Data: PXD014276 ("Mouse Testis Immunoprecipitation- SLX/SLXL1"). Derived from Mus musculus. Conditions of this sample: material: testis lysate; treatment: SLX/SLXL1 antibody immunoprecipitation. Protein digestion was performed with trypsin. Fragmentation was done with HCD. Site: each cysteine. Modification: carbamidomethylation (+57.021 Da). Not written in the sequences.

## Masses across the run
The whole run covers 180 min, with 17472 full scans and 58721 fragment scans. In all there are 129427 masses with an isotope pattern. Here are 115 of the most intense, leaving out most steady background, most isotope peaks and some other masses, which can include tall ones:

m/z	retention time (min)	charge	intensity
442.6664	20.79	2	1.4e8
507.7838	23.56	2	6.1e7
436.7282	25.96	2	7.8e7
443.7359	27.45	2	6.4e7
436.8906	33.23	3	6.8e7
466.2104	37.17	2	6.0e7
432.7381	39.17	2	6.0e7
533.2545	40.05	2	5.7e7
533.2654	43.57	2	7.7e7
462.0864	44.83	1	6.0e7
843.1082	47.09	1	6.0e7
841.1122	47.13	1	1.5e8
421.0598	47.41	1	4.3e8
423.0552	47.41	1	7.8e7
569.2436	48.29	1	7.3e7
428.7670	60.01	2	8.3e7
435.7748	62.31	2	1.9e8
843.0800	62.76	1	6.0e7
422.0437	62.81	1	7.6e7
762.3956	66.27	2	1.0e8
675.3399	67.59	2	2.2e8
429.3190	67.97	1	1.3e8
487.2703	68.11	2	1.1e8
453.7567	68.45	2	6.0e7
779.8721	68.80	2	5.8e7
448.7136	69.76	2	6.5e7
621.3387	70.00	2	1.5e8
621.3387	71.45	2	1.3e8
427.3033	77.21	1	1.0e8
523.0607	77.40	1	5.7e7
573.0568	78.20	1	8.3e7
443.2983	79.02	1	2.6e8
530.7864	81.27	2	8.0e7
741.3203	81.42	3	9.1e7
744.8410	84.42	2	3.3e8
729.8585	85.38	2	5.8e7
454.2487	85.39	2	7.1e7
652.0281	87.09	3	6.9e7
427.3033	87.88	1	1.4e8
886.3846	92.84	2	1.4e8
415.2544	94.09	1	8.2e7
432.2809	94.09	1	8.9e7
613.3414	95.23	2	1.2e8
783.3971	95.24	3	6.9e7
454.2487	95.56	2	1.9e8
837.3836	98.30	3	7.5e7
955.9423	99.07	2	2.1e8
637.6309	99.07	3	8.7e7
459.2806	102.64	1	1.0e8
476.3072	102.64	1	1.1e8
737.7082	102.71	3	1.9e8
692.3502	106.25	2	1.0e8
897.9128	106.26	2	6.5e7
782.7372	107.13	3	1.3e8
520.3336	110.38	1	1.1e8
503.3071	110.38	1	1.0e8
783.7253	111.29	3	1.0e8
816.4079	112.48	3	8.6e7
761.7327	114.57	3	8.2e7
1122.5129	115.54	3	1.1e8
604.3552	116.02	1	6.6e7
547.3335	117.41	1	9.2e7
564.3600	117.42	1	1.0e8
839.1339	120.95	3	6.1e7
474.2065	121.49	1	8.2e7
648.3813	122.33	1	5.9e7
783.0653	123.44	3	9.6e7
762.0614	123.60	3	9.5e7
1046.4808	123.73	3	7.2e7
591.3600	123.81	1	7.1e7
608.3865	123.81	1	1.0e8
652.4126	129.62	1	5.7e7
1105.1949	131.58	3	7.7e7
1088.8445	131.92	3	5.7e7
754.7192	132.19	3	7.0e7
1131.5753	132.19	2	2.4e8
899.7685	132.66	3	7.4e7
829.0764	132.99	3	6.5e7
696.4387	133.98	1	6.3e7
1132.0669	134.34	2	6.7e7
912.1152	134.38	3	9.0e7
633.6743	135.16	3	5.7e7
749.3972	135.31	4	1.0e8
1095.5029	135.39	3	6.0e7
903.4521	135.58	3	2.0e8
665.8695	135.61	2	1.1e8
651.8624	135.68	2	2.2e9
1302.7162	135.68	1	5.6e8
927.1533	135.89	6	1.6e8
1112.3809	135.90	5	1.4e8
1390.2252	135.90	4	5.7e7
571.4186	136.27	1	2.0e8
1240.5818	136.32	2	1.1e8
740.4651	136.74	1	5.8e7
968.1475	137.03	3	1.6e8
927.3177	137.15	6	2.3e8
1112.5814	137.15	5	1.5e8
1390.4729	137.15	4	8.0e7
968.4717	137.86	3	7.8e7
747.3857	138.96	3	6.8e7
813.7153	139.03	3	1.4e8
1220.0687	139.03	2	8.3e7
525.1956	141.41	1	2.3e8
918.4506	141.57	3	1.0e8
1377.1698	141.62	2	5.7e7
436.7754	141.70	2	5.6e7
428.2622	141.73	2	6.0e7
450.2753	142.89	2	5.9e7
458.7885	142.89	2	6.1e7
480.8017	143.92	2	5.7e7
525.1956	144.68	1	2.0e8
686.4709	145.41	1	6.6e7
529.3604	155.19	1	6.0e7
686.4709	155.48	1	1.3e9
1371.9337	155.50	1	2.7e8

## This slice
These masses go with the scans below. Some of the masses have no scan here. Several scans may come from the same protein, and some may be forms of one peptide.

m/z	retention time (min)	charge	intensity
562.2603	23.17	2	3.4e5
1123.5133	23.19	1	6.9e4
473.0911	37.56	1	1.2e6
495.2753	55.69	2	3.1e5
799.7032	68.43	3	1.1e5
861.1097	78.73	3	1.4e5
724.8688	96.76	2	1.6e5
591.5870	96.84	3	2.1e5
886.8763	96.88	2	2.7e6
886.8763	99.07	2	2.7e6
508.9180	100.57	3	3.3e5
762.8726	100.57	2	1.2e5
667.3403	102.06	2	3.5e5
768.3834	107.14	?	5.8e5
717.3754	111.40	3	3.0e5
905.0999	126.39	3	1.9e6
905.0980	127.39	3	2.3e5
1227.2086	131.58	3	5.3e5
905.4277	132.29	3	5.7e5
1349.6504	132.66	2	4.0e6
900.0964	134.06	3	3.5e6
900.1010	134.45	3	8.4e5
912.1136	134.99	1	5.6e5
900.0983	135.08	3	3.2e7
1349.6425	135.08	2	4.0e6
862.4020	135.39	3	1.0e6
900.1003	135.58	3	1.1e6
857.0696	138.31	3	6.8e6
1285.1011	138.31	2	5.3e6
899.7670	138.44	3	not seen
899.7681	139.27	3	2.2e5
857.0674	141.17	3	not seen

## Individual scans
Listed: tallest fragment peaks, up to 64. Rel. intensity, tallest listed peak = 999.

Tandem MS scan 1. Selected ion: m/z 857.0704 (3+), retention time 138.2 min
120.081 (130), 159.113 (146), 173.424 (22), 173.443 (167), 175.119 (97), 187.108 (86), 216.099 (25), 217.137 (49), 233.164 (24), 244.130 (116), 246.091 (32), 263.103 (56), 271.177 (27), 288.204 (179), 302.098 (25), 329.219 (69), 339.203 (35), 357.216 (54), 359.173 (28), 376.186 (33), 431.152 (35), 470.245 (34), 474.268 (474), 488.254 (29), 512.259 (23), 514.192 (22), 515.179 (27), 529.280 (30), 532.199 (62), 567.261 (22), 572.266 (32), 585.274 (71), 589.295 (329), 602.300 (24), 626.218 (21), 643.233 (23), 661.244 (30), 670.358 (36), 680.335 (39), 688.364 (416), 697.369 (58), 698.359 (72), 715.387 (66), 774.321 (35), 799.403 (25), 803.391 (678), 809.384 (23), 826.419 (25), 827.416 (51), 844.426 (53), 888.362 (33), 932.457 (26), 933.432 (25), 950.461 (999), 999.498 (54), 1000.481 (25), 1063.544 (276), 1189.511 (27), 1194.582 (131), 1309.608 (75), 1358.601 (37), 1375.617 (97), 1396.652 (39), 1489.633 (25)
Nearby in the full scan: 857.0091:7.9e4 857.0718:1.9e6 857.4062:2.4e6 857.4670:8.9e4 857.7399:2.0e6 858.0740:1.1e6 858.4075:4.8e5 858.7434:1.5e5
Possible sequences:
* SVGLMNLETNNSDMLFDVDGELR (confidence 99%)
From: Slx-like 1 (Slxl1, Q9D515)
Assignments:
- y1, 175.12
- y2, 288.20
- y4, 474.27
- y5, 589.30
- y6, 688.36
- y7, 803.39
- y8, 950.46
- y9, 1063.54
- y10, 1194.58
- y11, 1309.61
- y12, 1396.65
- b2, 187.11
- b3, 244.13
- b4, 357.22
- b5, 488.25
- b6, 602.30
- b7, 715.39
- b8, 844.43
- b13, 1375.62
- y2-NH3, 271.18
- y5-NH3, 572.27
- y6-H2O, 670.36
- y8-H2O, 932.46
- y8-NH3, 933.43
- b4-H2O, 339.20
- b5-H2O, 470.25
- b6-NH3, 585.27
- b7-H2O, 697.37
- b7-NH3, 698.36
- b8-H2O, 826.42
- b13-NH3, 1358.60
- b14-NH3, 1489.63
- a2, 159.11
- a4, 329.22
- int(TN), 216.10
- int(MN), 246.09
- int(FD), 263.10
- int(DGE), 302.10
- int(LMN), 359.17
- int(LFD), 376.19
- int(NNSD), 431.15
- imm. F, 120.08

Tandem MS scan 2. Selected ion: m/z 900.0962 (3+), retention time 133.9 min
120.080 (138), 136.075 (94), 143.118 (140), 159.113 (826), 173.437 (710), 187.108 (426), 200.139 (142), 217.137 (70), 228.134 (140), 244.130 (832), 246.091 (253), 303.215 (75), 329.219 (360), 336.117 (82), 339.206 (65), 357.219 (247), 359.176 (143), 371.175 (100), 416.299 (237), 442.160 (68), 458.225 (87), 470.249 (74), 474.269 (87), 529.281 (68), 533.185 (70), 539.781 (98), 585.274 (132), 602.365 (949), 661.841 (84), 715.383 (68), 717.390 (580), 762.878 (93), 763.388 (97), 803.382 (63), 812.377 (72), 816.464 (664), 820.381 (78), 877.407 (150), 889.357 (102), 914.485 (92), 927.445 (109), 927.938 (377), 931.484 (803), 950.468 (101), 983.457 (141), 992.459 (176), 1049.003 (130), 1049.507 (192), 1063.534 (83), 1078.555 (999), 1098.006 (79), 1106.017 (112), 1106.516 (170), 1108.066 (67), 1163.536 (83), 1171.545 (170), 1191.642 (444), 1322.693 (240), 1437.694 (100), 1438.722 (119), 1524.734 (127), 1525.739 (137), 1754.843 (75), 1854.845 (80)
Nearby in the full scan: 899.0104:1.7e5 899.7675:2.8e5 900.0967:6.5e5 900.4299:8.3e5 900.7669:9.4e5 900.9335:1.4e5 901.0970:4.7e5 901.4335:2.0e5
Against scan 1, the neutral mass is about 129.08 Da heavier. Shared peaks include that scan's b2, b3, b4 and b7.
Possible sequences:
* SVGLMNLETNN(deam)SDMLFDVDGELRK (confidence 85%)
* SVGLMNLETN(deam)NSDMLFDVDGELRK (confidence 10%)
From: Slx-like 1 (Slxl1, Q9D515)
Assignments, taking the likeliest candidate:
- y2, 303.22
- y3, 416.30
- y5, 602.37
- y6, 717.39
- y7, 816.46
- y8, 931.48
- y9, 1078.56
- y9(2+), 539.78
- y10, 1191.64
- y11, 1322.69
- y11(2+), 661.84
- y12, 1437.69
- y13, 1524.73
- y13(2+), 762.88
- y14(2+), 820.38
- y15(2+), 877.41
- y16, 1854.85
- y16(2+), 927.94
- y17(2+), 992.46
- y18(2+), 1049.00
- y19(2+), 1106.02
- y20(2+), 1171.55
- b2, 187.11
- b3, 244.13
- b4, 357.22
- b7, 715.38
- y3-NH3(2+), 200.14
- y17-H2O(2+), 983.46
- b4-H2O, 339.21
- b5-H2O, 470.25
- b6-NH3, 585.27
- b9-H2O, 927.45
- a2, 159.11
- a4, 329.22
- int(NL), 228.13
- int(MN), 246.09
- int(LMN), 359.18
- int(NLET), 458.23
- imm. F, 120.08
- y18(2+)+i, 1049.51
- y19(2+)+i, 1106.52
- y13+i, 1525.74

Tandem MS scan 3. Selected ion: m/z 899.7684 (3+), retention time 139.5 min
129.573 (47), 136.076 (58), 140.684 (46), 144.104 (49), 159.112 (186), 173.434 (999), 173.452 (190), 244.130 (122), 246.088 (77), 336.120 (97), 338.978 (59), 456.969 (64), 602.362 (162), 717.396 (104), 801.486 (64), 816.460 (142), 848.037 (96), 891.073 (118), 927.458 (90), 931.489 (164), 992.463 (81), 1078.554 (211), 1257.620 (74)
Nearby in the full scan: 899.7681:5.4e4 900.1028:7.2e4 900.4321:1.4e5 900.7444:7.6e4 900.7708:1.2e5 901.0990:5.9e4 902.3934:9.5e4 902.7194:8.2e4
Relative to scan 2, this peptide measures about 0.98 Da lighter. Shared peaks include scan 2's b3, y5, y6, y7, y8 and y9.
Possible sequences:
* SVGLMNLETNNSDMLFDVDGELRK (confidence 90%)
From: Slx-like 1 (Slxl1, Q9D515)
Assignments:
- y5, 602.36
- y6, 717.40
- y7, 816.46
- y8, 931.49
- y9, 1078.55
- b3, 244.13
- b9-H2O, 927.46
- a2, 159.11

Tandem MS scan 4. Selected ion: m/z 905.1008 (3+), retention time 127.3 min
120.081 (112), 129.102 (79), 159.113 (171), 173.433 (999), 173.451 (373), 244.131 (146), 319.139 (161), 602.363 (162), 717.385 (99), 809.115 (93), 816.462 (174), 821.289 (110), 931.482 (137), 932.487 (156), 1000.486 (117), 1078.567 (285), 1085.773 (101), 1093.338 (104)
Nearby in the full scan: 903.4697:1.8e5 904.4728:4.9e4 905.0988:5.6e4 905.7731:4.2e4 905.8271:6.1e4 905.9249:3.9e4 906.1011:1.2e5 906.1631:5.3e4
Relative to scan 3, this peptide measures about 16.00 Da heavier. Shared peaks include scan 3's b3, y5, y6, y7, y8 and y9.
Possible sequences:
* SVGLM(ox)NLETNNSDMLFDVDGELRK (confidence 50%)
* SVGLMNLETNNSDM(ox)LFDVDGELRK (confidence 40%)
From: Slx-like 1 (Slxl1, Q9D515)
Assignments, taking the likeliest candidate:
- y5, 602.36
- y6, 717.39
- y7, 816.46
- y8, 931.48
- y9, 1078.57
- b3, 244.13
- y1-H2O, 129.10
- a2, 159.11
- imm. F, 120.08
- y8+i, 932.49

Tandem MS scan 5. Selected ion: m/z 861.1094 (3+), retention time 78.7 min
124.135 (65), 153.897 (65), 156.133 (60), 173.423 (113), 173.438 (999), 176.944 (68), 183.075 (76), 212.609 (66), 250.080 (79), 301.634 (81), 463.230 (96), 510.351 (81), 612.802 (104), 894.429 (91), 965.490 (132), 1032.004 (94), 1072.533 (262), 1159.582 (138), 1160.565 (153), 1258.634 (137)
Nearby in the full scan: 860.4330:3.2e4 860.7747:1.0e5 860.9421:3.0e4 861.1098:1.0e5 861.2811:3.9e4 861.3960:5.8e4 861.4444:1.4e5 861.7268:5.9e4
Possible sequences:
* APQKPGGTIACAAVVSPLGPSASSDNK as its M+1 isotope (confidence 60%)
From: Coiled-coil domain-containing protein 73 (Ccdc73, Q8CDM4), if the peptide is right
Assignments:
- y11, 1072.53
- y12, 1159.58
- y13, 1258.63
- b25(2+), 1160.57

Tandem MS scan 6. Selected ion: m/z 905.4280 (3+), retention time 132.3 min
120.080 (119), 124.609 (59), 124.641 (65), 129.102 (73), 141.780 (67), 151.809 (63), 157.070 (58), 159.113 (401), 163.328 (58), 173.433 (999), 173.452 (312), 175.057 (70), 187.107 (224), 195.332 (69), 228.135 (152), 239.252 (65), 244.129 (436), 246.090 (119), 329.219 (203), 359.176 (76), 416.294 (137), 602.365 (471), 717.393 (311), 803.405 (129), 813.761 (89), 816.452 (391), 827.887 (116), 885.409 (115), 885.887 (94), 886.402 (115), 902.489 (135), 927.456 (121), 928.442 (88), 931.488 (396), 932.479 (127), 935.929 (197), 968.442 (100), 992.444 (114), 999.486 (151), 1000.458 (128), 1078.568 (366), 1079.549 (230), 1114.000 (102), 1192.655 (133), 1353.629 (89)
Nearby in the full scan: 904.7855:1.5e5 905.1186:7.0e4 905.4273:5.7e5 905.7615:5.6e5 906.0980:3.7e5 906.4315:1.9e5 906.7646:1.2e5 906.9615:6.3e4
Against scan 2, the neutral mass is about 16.00 Da heavier. Shared peaks include that scan's b2, b3, y3, y5, y6, y7, y8 and y9. Moved by the same mass, divided by the ion's charge: that scan's y15(2+) to 885.41, y16(2+) to 935.93, y17(2+) to 1000.46, y19(2+) to 1114.00.
Possible sequences:
* SVGLMNLETN(deam)NSDM(ox)LFDVDGELRK (confidence 80%)
* SVGLMNLETNN(deam)SDM(ox)LFDVDGELRK (confidence 15%)
From: Slx-like 1 (Slxl1, Q9D515)
Assignments, taking the likeliest candidate:
- y3, 416.29
- y5, 602.37
- y6, 717.39
- y7, 816.45
- y8, 931.49
- y9, 1078.57
- y14(2+), 827.89
- y15(2+), 885.41
- y16(2+), 935.93
- y17(2+), 1000.46
- y19(2+), 1114.00
- b2, 187.11
- b3, 244.13
- y1-H2O, 129.10
- b9-H2O, 927.46
- b9-NH3, 928.44
- a2, 159.11
- int(NL), 228.14
- int(MN), 246.09
- int(LMN), 359.18
- imm. F, 120.08

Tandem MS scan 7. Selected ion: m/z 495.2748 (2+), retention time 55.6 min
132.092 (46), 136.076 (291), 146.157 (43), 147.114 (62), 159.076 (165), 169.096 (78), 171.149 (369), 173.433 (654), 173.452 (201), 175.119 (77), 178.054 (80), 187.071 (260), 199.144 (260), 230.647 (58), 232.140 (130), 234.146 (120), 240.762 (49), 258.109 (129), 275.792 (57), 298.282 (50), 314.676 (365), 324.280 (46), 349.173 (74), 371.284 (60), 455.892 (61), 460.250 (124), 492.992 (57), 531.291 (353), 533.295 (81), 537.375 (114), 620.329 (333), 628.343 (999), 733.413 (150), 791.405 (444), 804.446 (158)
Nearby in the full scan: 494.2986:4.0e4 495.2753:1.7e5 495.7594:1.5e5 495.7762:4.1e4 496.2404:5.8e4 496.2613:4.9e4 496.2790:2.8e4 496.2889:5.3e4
Possible sequences:
* VVYPAVEGR (confidence 99%)
From: 5'-nucleotidase (Nt5e, Q61503)
Assignments:
- y1, 175.12
- y2, 232.14
- y4, 460.25
- y5, 531.29
- y6, 628.34
- y6(2+), 314.68
- y7, 791.41
- b2, 199.14
- a2, 171.15
- int(EG-CO), 159.08
- int(PA), 169.10
- int(EG), 187.07
- imm. Y, 136.08

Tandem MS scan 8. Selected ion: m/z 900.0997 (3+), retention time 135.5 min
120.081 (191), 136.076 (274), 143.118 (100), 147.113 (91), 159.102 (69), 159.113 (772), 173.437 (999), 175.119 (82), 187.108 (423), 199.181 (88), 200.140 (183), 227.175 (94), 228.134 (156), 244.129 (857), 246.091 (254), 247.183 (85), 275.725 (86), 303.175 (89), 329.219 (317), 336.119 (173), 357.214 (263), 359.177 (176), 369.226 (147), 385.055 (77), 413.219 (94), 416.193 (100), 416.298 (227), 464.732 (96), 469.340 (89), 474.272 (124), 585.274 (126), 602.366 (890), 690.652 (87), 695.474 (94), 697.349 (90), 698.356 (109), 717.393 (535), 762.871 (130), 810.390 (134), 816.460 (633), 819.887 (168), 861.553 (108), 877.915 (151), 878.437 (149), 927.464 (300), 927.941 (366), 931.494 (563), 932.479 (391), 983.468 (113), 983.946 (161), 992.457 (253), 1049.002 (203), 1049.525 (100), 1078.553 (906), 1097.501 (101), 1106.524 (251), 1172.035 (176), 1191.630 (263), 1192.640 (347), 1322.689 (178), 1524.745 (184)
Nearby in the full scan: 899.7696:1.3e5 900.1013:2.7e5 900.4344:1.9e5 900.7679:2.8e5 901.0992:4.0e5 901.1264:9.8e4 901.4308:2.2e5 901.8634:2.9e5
The same precursor as scan 2, but 2 min later. A modification may sit on another residue here, which would move the fragments between the two sites. Shared peaks include scan 2's y9, y10, y11, y13, y13(2+), y16(2+), y17(2+) and y18(2+).
Possible sequences:
* SVGLMNLETN(deam)NSDMLFDVDGELRK (confidence 55%)
* SVGLMNLETNN(deam)SDMLFDVDGELRK (confidence 40%)
From: Slx-like 1 (Slxl1, Q9D515)
Assignments, taking the likeliest candidate:
- y1, 147.11
- y3, 416.30
- y5, 602.37
- y6, 717.39
- y7, 816.46
- y8, 931.49
- y9, 1078.55
- y10, 1191.63
- y11, 1322.69
- y13, 1524.75
- y13(2+), 762.87
- y14(2+), 819.89
- y16(2+), 927.94
- y17(2+), 992.46
- y18(2+), 1049.00
- b2, 187.11
- b3, 244.13
- b4, 357.21
- y3-NH3(2+), 200.14
- y17-NH3(2+), 983.95
- y19-NH3(2+), 1097.50
- b6-NH3, 585.27
- b7-NH3, 698.36
- b9-H2O, 927.46
- a2, 159.11
- a4, 329.22
- int(NL), 228.13
- int(MN), 246.09
- int(LMN), 359.18
- imm. F, 120.08
- y10+i, 1192.64

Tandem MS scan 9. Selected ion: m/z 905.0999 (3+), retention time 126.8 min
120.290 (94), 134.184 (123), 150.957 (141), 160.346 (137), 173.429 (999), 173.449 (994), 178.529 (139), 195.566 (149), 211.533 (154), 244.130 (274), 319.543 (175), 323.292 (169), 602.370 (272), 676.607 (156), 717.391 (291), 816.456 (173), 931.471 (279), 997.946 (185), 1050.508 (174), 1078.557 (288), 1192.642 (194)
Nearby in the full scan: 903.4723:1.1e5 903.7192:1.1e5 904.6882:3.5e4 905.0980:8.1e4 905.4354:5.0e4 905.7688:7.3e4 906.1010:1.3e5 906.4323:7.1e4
Against scan 3, this peptide measures about 15.99 Da heavier. Shared peaks include scan 3's b3, y5, y6, y7, y8 and y9.
Possible sequences:
* SVGLM(ox)NLETNNSDMLFDVDGELRK (confidence 50%)
* SVGLMNLETNNSDM(ox)LFDVDGELRK (confidence 40%)
From: Slx-like 1 (Slxl1, Q9D515)
Assignments, taking the likeliest candidate:
- y5, 602.37
- y6, 717.39
- y7, 816.46
- y8, 931.47
- y9, 1078.56
- b3, 244.13

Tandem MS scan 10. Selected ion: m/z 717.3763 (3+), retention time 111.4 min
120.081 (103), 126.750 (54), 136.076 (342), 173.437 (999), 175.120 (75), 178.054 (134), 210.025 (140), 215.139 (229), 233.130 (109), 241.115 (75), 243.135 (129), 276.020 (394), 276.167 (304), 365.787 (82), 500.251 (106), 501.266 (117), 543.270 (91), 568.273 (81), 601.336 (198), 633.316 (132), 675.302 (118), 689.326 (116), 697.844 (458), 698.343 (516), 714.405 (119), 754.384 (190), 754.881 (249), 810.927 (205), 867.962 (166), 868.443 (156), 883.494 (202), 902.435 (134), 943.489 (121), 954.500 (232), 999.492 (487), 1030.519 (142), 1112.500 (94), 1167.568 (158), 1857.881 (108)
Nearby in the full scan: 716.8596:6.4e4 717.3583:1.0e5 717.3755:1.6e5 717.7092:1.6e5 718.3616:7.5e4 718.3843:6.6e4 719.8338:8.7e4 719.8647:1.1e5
Possible sequences:
* LEGTEGLGLLHSGGDIPLDTR (confidence 90%)
From: Coiled-coil domain-containing protein 73 (Ccdc73, Q8CDM4)
Assignments:
- y1, 175.12
- y2, 276.17
- y5, 601.34
- y6, 714.41
- y9, 943.49
- y10, 1030.52
- y11, 1167.57
- y16(2+), 810.93
- y19(2+), 954.50
- b2, 243.14
- y8-H2O, 868.44
- a2, 215.14

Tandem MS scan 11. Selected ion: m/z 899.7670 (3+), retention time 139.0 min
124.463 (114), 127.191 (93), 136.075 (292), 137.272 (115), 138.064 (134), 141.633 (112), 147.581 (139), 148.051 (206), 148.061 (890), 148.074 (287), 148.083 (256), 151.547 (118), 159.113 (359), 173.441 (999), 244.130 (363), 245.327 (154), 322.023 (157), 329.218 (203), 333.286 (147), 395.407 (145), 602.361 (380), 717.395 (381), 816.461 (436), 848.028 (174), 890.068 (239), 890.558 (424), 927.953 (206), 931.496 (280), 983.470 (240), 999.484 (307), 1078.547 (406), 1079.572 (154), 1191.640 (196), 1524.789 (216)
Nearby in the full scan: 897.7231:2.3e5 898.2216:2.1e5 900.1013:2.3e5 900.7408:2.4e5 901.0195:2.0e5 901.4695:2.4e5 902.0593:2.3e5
Same precursor as scan 3. Recurring here: scan 3's b3, y5, y6, y7, y8 and y9.
Possible sequences:
* SVGLMNLETNNSDMLFDVDGELRK (confidence 90%)
From: Slx-like 1 (Slxl1, Q9D515)
Assignments:
- y5, 602.36
- y6, 717.40
- y7, 816.46
- y8, 931.50
- y9, 1078.55
- y10, 1191.64
- b3, 244.13
- a2, 159.11

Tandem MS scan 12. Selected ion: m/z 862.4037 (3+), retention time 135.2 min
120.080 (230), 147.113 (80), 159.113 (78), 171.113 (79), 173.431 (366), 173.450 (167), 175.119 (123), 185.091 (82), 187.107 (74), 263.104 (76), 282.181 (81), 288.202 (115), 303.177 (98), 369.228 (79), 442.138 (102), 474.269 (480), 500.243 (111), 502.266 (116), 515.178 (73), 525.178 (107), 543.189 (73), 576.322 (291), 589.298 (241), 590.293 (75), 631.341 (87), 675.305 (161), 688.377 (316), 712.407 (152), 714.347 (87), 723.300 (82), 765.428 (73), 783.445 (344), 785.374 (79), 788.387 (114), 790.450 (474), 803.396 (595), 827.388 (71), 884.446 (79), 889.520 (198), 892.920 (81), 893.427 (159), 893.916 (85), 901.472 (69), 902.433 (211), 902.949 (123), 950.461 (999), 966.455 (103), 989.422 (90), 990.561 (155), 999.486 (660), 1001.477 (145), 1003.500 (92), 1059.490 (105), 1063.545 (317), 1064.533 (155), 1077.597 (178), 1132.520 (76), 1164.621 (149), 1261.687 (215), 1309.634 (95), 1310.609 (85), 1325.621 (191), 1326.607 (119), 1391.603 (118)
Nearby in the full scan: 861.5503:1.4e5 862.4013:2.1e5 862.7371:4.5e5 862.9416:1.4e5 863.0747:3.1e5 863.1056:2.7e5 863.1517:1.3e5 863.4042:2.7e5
Compared with scan 1, the neutral mass is about 16.00 Da heavier. Shared peaks include that scan's y1, y2, y4, y5, y7, y8, y9 and y11. Moved by the same mass: that scan's b13 to 1391.60.
Possible sequences:
* SVGLM(ox)NLETNNSDMLFDVDGELR (confidence 70%)
* SVGLMNLETNNSDM(ox)LFDVDGELR (confidence 20%)
From: Slx-like 1 (Slxl1, Q9D515)
Assignments, taking the likeliest candidate:
- y1, 175.12
- y2, 288.20
- y4, 474.27
- y5, 589.30
- y7, 803.40
- y8, 950.46
- y9, 1063.55
- y11, 1309.63
- b2, 187.11
- b13, 1391.60
- y7-H2O, 785.37
- b7-NH3, 714.35
- a2, 159.11
- imm. F, 120.08

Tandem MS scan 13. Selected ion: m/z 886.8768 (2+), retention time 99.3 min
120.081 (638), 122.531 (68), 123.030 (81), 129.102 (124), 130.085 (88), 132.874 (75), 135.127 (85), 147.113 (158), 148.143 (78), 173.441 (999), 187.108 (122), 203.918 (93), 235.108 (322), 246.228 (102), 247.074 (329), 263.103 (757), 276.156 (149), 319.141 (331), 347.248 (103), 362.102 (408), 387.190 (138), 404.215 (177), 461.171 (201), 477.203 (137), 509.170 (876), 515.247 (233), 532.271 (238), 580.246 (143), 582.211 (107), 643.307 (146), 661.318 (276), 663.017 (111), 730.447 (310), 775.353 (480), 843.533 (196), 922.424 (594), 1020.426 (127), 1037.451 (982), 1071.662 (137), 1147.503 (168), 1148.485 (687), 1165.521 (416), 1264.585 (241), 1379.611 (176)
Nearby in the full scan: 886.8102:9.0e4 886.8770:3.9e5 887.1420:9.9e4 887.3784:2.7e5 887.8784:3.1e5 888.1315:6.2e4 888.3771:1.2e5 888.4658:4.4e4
Possible sequences:
* FDMDVQN(deam)FNEQQEK (confidence 98%)
From: Slx-like 1 (Slxl1, Q9D515)
Assignments:
- y1, 147.11
- y2, 276.16
- y3, 404.22
- y4, 532.27
- y5, 661.32
- y6, 775.35
- y7, 922.42
- y8, 1037.45
- y9, 1165.52
- y10, 1264.59
- y11, 1379.61
- b2, 263.10
- b4, 509.17
- y1-H2O, 129.10
- y1-NH3, 130.09
- y3-NH3, 387.19
- y4-NH3, 515.25
- y5-H2O, 643.31
- y8-NH3, 1020.43
- y9-H2O, 1147.50
- y9-NH3, 1148.49
- a2, 235.11
- int(DM), 247.07
- int(DMD), 362.10
- int(DMDV), 461.17
- imm. F, 120.08

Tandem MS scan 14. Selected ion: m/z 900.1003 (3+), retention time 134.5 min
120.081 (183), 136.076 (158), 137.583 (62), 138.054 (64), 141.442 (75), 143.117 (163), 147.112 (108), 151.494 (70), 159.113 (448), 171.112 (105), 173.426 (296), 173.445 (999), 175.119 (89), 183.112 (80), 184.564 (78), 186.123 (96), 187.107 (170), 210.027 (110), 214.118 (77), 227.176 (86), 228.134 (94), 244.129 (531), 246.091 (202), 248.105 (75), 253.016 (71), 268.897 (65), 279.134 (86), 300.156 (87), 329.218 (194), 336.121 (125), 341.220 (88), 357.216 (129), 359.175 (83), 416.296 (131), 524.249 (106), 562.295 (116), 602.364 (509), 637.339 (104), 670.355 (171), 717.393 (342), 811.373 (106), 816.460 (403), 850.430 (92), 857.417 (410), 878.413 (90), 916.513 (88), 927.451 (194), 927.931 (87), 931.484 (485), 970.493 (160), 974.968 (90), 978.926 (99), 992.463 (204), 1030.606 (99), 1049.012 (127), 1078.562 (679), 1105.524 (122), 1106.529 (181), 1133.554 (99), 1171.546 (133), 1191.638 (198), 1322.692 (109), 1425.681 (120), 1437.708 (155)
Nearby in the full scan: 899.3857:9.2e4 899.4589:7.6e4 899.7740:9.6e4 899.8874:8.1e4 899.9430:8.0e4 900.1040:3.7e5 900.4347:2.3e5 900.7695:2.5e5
Possible sequences:
* SVGLMNLETN(deam)NSDMLFDVDGELRK (confidence 45%)
* SVGLMNLETNNSDMLFDVDGELRK as its M+1 isotope (confidence 25%)
* SVGLMNLETNN(deam)SDMLFDVDGELRK (confidence 25%)
From: Slx-like 1 (Slxl1, Q9D515)
Assignments, taking the likeliest candidate:
- y1, 147.11
- y3, 416.30
- y5, 602.36
- y6, 717.39
- y7, 816.46
- y8, 931.48
- y9, 1078.56
- y10, 1191.64
- y11, 1322.69
- y12, 1437.71
- y16(2+), 927.93
- y17(2+), 992.46
- y18(2+), 1049.01
- y20(2+), 1171.55
- b2, 187.11
- b3, 244.13
- b4, 357.22
- y14-NH3(2+), 811.37
- b9-H2O, 927.45
- a2, 159.11
- a4, 329.22
- int(GL-CO), 143.12
- int(GL), 171.11
- int(NL), 228.13
- int(MN), 246.09
- int(GEL), 300.16
- int(LMN), 359.18
- imm. F, 120.08

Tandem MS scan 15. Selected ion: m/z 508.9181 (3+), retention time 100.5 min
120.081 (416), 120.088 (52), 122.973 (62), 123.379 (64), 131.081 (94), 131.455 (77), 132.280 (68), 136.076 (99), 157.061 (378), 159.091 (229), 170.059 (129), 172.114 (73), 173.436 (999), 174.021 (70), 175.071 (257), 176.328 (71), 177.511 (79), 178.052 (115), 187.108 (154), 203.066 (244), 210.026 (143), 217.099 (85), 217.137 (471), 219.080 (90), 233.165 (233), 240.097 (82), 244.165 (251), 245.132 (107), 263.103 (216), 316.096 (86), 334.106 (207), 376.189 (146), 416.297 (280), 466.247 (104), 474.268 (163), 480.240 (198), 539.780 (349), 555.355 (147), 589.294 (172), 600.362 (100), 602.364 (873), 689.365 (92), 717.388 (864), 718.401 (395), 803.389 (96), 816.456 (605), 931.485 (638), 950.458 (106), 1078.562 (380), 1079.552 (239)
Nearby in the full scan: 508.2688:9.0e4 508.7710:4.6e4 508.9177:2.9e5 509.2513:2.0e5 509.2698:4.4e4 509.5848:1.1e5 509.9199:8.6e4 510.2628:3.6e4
Relative to scan 11, the neutral mass is about 1172.55 Da lighter. Shared peaks include that scan's y5, y6, y7, y8 and y9.
Possible sequences:
* SDMLFDVDGELRK (confidence 99%)
From: Slx-like 1 (Slxl1, Q9D515)
Assignments:
- y3, 416.30
- y5, 602.36
- y6, 717.39
- y7, 816.46
- y8, 931.49
- y8(2+), 466.25
- y9, 1078.56
- y9(2+), 539.78
- b2, 203.07
- b3, 334.11
- b3-H2O, 316.10
- a2, 175.07
- int(ML-CO), 217.14
- int(ML), 245.13
- int(FD), 263.10
- int(LFD), 376.19
- imm. F, 120.08

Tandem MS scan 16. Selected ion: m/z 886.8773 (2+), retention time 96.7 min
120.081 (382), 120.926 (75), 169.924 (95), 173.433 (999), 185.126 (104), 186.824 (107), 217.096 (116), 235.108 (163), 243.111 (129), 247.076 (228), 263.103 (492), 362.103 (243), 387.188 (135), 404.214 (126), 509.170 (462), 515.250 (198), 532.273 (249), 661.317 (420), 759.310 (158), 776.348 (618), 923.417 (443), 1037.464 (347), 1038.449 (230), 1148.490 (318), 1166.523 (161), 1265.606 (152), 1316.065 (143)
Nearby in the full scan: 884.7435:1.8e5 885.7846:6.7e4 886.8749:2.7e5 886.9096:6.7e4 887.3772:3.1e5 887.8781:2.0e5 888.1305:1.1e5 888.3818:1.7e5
Same precursor as scan 13, but 3 min earlier. A modification may sit on another residue here, which would move the fragments between the two sites. Shared peaks include scan 13's b2, b4, y3, y4, y5 and y8.
Possible sequences:
* FDMDVQNFN(deam)EQQEK (confidence 98%)
From: Slx-like 1 (Slxl1, Q9D515)
Assignments:
- y3, 404.21
- y4, 532.27
- y5, 661.32
- y6, 776.35
- y7, 923.42
- y8, 1037.46
- b2, 263.10
- b4, 509.17
- y3-NH3, 387.19
- y4-NH3, 515.25
- y6-NH3, 759.31
- y9-NH3, 1148.49
- a2, 235.11
- int(QN), 243.11
- int(DM), 247.08
- int(DMD), 362.10
- imm. F, 120.08

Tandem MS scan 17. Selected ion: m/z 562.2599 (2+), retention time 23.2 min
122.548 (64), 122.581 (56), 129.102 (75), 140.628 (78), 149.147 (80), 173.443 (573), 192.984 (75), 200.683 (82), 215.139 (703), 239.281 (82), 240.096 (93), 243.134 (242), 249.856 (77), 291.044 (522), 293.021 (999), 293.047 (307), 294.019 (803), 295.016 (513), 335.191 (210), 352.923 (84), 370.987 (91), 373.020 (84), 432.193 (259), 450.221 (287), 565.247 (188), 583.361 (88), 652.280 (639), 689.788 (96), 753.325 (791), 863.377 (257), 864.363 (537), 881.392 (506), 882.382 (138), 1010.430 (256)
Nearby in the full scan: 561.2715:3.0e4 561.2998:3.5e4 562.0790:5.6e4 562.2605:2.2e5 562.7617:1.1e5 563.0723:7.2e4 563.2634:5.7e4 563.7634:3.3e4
Possible sequences:
* LEQTSDDSTK (confidence 99%)
From: 5'-nucleotidase (Nt5e, Q61503)
Assignments:
- y3, 335.19
- y4, 450.22
- y5, 565.25
- y6, 652.28
- y7, 753.33
- y8, 881.39
- y9, 1010.43
- b2, 243.13
- y1-H2O, 129.10
- y8-H2O, 863.38
- y8-NH3, 864.36
- y8-H2O(2+), 432.19
- a2, 215.14

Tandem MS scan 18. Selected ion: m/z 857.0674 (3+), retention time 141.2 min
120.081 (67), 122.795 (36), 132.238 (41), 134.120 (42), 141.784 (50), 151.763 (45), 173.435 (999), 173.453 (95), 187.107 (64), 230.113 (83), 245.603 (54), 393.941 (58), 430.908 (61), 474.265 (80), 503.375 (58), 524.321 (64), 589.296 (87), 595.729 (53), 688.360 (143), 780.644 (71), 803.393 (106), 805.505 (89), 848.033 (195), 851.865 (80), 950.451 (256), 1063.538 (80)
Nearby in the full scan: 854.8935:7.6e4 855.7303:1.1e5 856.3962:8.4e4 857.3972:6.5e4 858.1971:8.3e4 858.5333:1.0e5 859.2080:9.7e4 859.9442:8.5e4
Same precursor as scan 1, but 3 min later. The peaks in common include that scan's b2, y4, y5, y6, y7, y8 and y9.
Possible sequences:
* SVGLMNLETNNSDMLFDVDGELR (confidence 90%)
From: Slx-like 1 (Slxl1, Q9D515)
Assignments:
- y4, 474.27
- y5, 589.30
- y6, 688.36
- y7, 803.39
- y8, 950.45
- y9, 1063.54
- b2, 187.11
- imm. F, 120.08

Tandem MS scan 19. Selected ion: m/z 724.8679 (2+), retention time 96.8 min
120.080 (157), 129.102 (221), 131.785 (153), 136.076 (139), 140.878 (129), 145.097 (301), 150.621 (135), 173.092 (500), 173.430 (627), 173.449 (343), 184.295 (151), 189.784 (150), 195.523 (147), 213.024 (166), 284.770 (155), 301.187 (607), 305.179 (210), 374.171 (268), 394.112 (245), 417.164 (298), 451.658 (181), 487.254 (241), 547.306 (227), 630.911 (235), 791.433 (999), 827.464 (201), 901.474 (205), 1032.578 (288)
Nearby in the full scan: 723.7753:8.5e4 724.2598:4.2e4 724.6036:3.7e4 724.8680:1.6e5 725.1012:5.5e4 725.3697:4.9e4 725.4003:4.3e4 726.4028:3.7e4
Possible sequences:
* TAEDLQPFEISAK (confidence 90%)
From: Coiled-coil domain-containing protein 73 (Ccdc73, Q8CDM4)
Assignments:
- y3, 305.18
- y5, 547.31
- y7, 791.43
- y9, 1032.58
- b2, 173.09
- b4, 417.16
- y1-H2O, 129.10
- y8-H2O, 901.47
- a2, 145.10
- int(PFE), 374.17
- int(PFEI), 487.25
- imm. F, 120.08

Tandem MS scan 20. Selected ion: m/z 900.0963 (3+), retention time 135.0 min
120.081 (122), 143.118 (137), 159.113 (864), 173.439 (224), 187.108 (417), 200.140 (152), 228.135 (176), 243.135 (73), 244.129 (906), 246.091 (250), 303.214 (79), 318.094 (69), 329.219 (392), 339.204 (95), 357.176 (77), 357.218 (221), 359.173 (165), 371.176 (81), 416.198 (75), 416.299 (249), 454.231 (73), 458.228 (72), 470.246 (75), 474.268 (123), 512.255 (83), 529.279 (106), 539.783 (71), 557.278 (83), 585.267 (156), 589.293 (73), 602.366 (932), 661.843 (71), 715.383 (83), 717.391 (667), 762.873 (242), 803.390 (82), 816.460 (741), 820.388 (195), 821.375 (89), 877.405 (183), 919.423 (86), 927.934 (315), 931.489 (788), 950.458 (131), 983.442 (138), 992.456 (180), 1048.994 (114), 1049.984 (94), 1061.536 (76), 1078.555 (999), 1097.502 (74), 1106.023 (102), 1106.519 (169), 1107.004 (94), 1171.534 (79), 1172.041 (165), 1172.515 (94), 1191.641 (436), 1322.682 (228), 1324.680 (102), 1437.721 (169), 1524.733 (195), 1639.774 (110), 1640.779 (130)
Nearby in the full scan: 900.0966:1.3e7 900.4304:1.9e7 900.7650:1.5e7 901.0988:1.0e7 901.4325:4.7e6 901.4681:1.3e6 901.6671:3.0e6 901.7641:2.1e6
Same precursor as scan 2. Recurring here: that scan's y13(2+), y14(2+), y15(2+), y16(2+), y17(2+), y18(2+), y19(2+) and y20(2+).
Possible sequences:
* SVGLMNLETNN(deam)SDMLFDVDGELRK (confidence 98%)
From: Slx-like 1 (Slxl1, Q9D515)
Assignments:
- y2, 303.21
- y3, 416.30
- y5, 602.37
- y6, 717.39
- y7, 816.46
- y8, 931.49
- y9, 1078.56
- y9(2+), 539.78
- y10, 1191.64
- y11, 1322.68
- y11(2+), 661.84
- y12, 1437.72
- y13, 1524.73
- y13(2+), 762.87
- y14, 1639.77
- y14(2+), 820.39
- y15(2+), 877.41
- y16(2+), 927.93
- y17(2+), 992.46
- y18(2+), 1048.99
- y19(2+), 1106.02
- y20(2+), 1171.53
- b2, 187.11
- b3, 244.13
- b4, 357.22
- b7, 715.38
- y3-NH3(2+), 200.14
- y9-NH3, 1061.54
- y16-NH3(2+), 919.42
- y17-H2O(2+), 983.44
- y19-NH3(2+), 1097.50
- b4-H2O, 339.20
- b5-H2O, 470.25
- b6-NH3, 585.27
- a2, 159.11
- a4, 329.22
- int(NL), 228.14
- int(LE), 243.14
- int(MN), 246.09
- int(N(deam)SD), 318.09
- int(NLE), 357.18
- int(LMN), 359.17
- int(GLMN), 416.20
- int(NLET), 458.23
- imm. F, 120.08
- y19(2+)+i, 1106.52
- y20(2+)+i, 1172.04
- y14+i, 1640.78

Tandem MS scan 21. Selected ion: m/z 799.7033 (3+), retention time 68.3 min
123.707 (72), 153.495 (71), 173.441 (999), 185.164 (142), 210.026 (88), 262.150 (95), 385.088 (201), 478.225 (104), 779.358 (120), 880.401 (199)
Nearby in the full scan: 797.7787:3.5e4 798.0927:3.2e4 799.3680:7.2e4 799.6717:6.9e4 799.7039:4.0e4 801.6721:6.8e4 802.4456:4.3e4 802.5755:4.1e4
Possible sequences:
* VLCLDKDATDQEQTSDVTDSR as its M+1 isotope (confidence 60%)
From: Coiled-coil domain-containing protein 73 (Ccdc73, Q8CDM4), if the peptide is right
Assignments:
- y2, 262.15
- y4, 478.23
- y7, 779.36
- y8, 880.40
- a2, 185.16

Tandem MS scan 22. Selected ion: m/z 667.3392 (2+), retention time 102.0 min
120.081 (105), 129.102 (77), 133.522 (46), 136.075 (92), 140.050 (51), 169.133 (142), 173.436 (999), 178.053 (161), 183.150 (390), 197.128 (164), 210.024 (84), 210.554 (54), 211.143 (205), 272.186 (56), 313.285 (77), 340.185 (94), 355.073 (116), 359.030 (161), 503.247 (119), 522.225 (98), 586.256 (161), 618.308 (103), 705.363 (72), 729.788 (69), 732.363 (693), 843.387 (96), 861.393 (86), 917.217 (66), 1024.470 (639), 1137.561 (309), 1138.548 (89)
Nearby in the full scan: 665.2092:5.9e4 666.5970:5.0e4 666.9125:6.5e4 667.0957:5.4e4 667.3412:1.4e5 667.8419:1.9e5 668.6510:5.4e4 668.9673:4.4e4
Possible sequences:
* VPIYEPLEMDK (confidence 99%)
From: 5'-nucleotidase (Nt5e, Q61503)
Assignments:
- y4, 522.23
- y6, 732.36
- y7, 861.39
- y8, 1024.47
- y9, 1137.56
- b2, 197.13
- y1-H2O, 129.10
- y7-H2O, 843.39
- a2, 169.13
- int(PI-CO), 183.15
- int(PI), 211.14
- int(PLEMD), 586.26
- imm. Y, 136.08

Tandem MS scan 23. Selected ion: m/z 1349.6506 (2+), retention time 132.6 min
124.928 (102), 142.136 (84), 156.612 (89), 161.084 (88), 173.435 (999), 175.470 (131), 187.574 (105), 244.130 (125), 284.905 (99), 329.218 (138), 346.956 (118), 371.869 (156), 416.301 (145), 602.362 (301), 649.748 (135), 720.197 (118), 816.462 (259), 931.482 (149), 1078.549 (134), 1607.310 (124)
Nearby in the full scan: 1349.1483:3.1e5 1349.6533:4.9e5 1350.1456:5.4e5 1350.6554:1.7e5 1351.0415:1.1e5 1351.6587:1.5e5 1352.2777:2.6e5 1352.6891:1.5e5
Possible sequences:
* SVGLMNLETNNSDMLFDVDGELRK as its M+1 isotope (confidence 90%)
From: Slx-like 1 (Slxl1, Q9D515)
Assignments:
- y3, 416.30
- y5, 602.36
- y7, 816.46
- y8, 931.48
- y9, 1078.55
- b3, 244.13

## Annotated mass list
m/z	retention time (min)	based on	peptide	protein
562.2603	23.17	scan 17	LEQTSDDSTK	Nt5e
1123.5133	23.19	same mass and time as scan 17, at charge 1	LEQTSDDSTK	Nt5e
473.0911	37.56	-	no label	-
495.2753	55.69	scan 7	VVYPAVEGR	Nt5e
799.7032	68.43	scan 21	VLCLDKDATDQEQTSDVTDSR as its M+1 isotope (uncertain)	Ccdc73, if the peptide is right
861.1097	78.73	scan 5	APQKPGGTIACAAVVSPLGPSASSDNK as its M+1 isotope (uncertain)	Ccdc73, if the peptide is right
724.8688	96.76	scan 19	TAEDLQPFEISAK	Ccdc73
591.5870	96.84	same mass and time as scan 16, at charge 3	FDMDVQNFN(deam)EQQEK	Slxl1
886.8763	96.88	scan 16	FDMDVQNFN(deam)EQQEK	Slxl1
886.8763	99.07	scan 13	FDMDVQN(deam)FNEQQEK	Slxl1
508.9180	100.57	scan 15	SDMLFDVDGELRK	Slxl1
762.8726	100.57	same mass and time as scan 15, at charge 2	SDMLFDVDGELRK	Slxl1
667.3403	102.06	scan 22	VPIYEPLEMDK	Nt5e
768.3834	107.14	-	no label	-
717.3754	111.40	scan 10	LEGTEGLGLLHSGGDIPLDTR	Ccdc73
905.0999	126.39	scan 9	SVGLM(ox)NLETNNSDMLFDVDGELRK (site uncertain)	Slxl1
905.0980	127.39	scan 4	SVGLM(ox)NLETNNSDMLFDVDGELRK (site uncertain)	Slxl1
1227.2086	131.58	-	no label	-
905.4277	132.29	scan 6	SVGLMNLETN(deam)NSDM(ox)LFDVDGELRK (site uncertain)	Slxl1
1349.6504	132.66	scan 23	SVGLMNLETNNSDMLFDVDGELRK as its M+1 isotope	Slxl1
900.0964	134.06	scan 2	SVGLMNLETNN(deam)SDMLFDVDGELRK (site uncertain)	Slxl1
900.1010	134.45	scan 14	SVGLMNLETN(deam)NSDMLFDVDGELRK (modification uncertain)	Slxl1
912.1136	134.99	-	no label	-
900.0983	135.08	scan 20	SVGLMNLETNN(deam)SDMLFDVDGELRK	Slxl1
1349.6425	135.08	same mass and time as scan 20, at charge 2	SVGLMNLETNN(deam)SDMLFDVDGELRK	Slxl1
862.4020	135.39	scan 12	SVGLM(ox)NLETNNSDMLFDVDGELR (site uncertain)	Slxl1
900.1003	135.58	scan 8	SVGLMNLETN(deam)NSDMLFDVDGELRK (site uncertain)	Slxl1
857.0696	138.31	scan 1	SVGLMNLETNNSDMLFDVDGELR	Slxl1
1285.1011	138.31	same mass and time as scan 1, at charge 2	SVGLMNLETNNSDMLFDVDGELR	Slxl1
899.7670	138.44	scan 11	SVGLMNLETNNSDMLFDVDGELRK	Slxl1
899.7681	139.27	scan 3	SVGLMNLETNNSDMLFDVDGELRK	Slxl1
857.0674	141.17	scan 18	SVGLMNLETNNSDMLFDVDGELR	Slxl1

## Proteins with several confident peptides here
- Scans 1, 2, 3, 4, 6, 8, 9, 11, 12, 13, 14, 15, 16, 18, 20 and 23: 4 peptides of Slx-like 1 (Slxl1, Q9D515). These scans cover residues 118-155 of its 155 residues.
- Scans 7, 17 and 22: 3 peptides of 5'-nucleotidase (Nt5e, Q61503). These scans cover residues 43-52, 483-493 and 539-547 of its 576 residues.
- Scans 10 and 19: 2 peptides of Coiled-coil domain-containing protein 73 (Ccdc73, Q8CDM4). These scans cover residues 455-467 and 551-571 of its 1066 residues. Scans 5 and 21 may belong here too.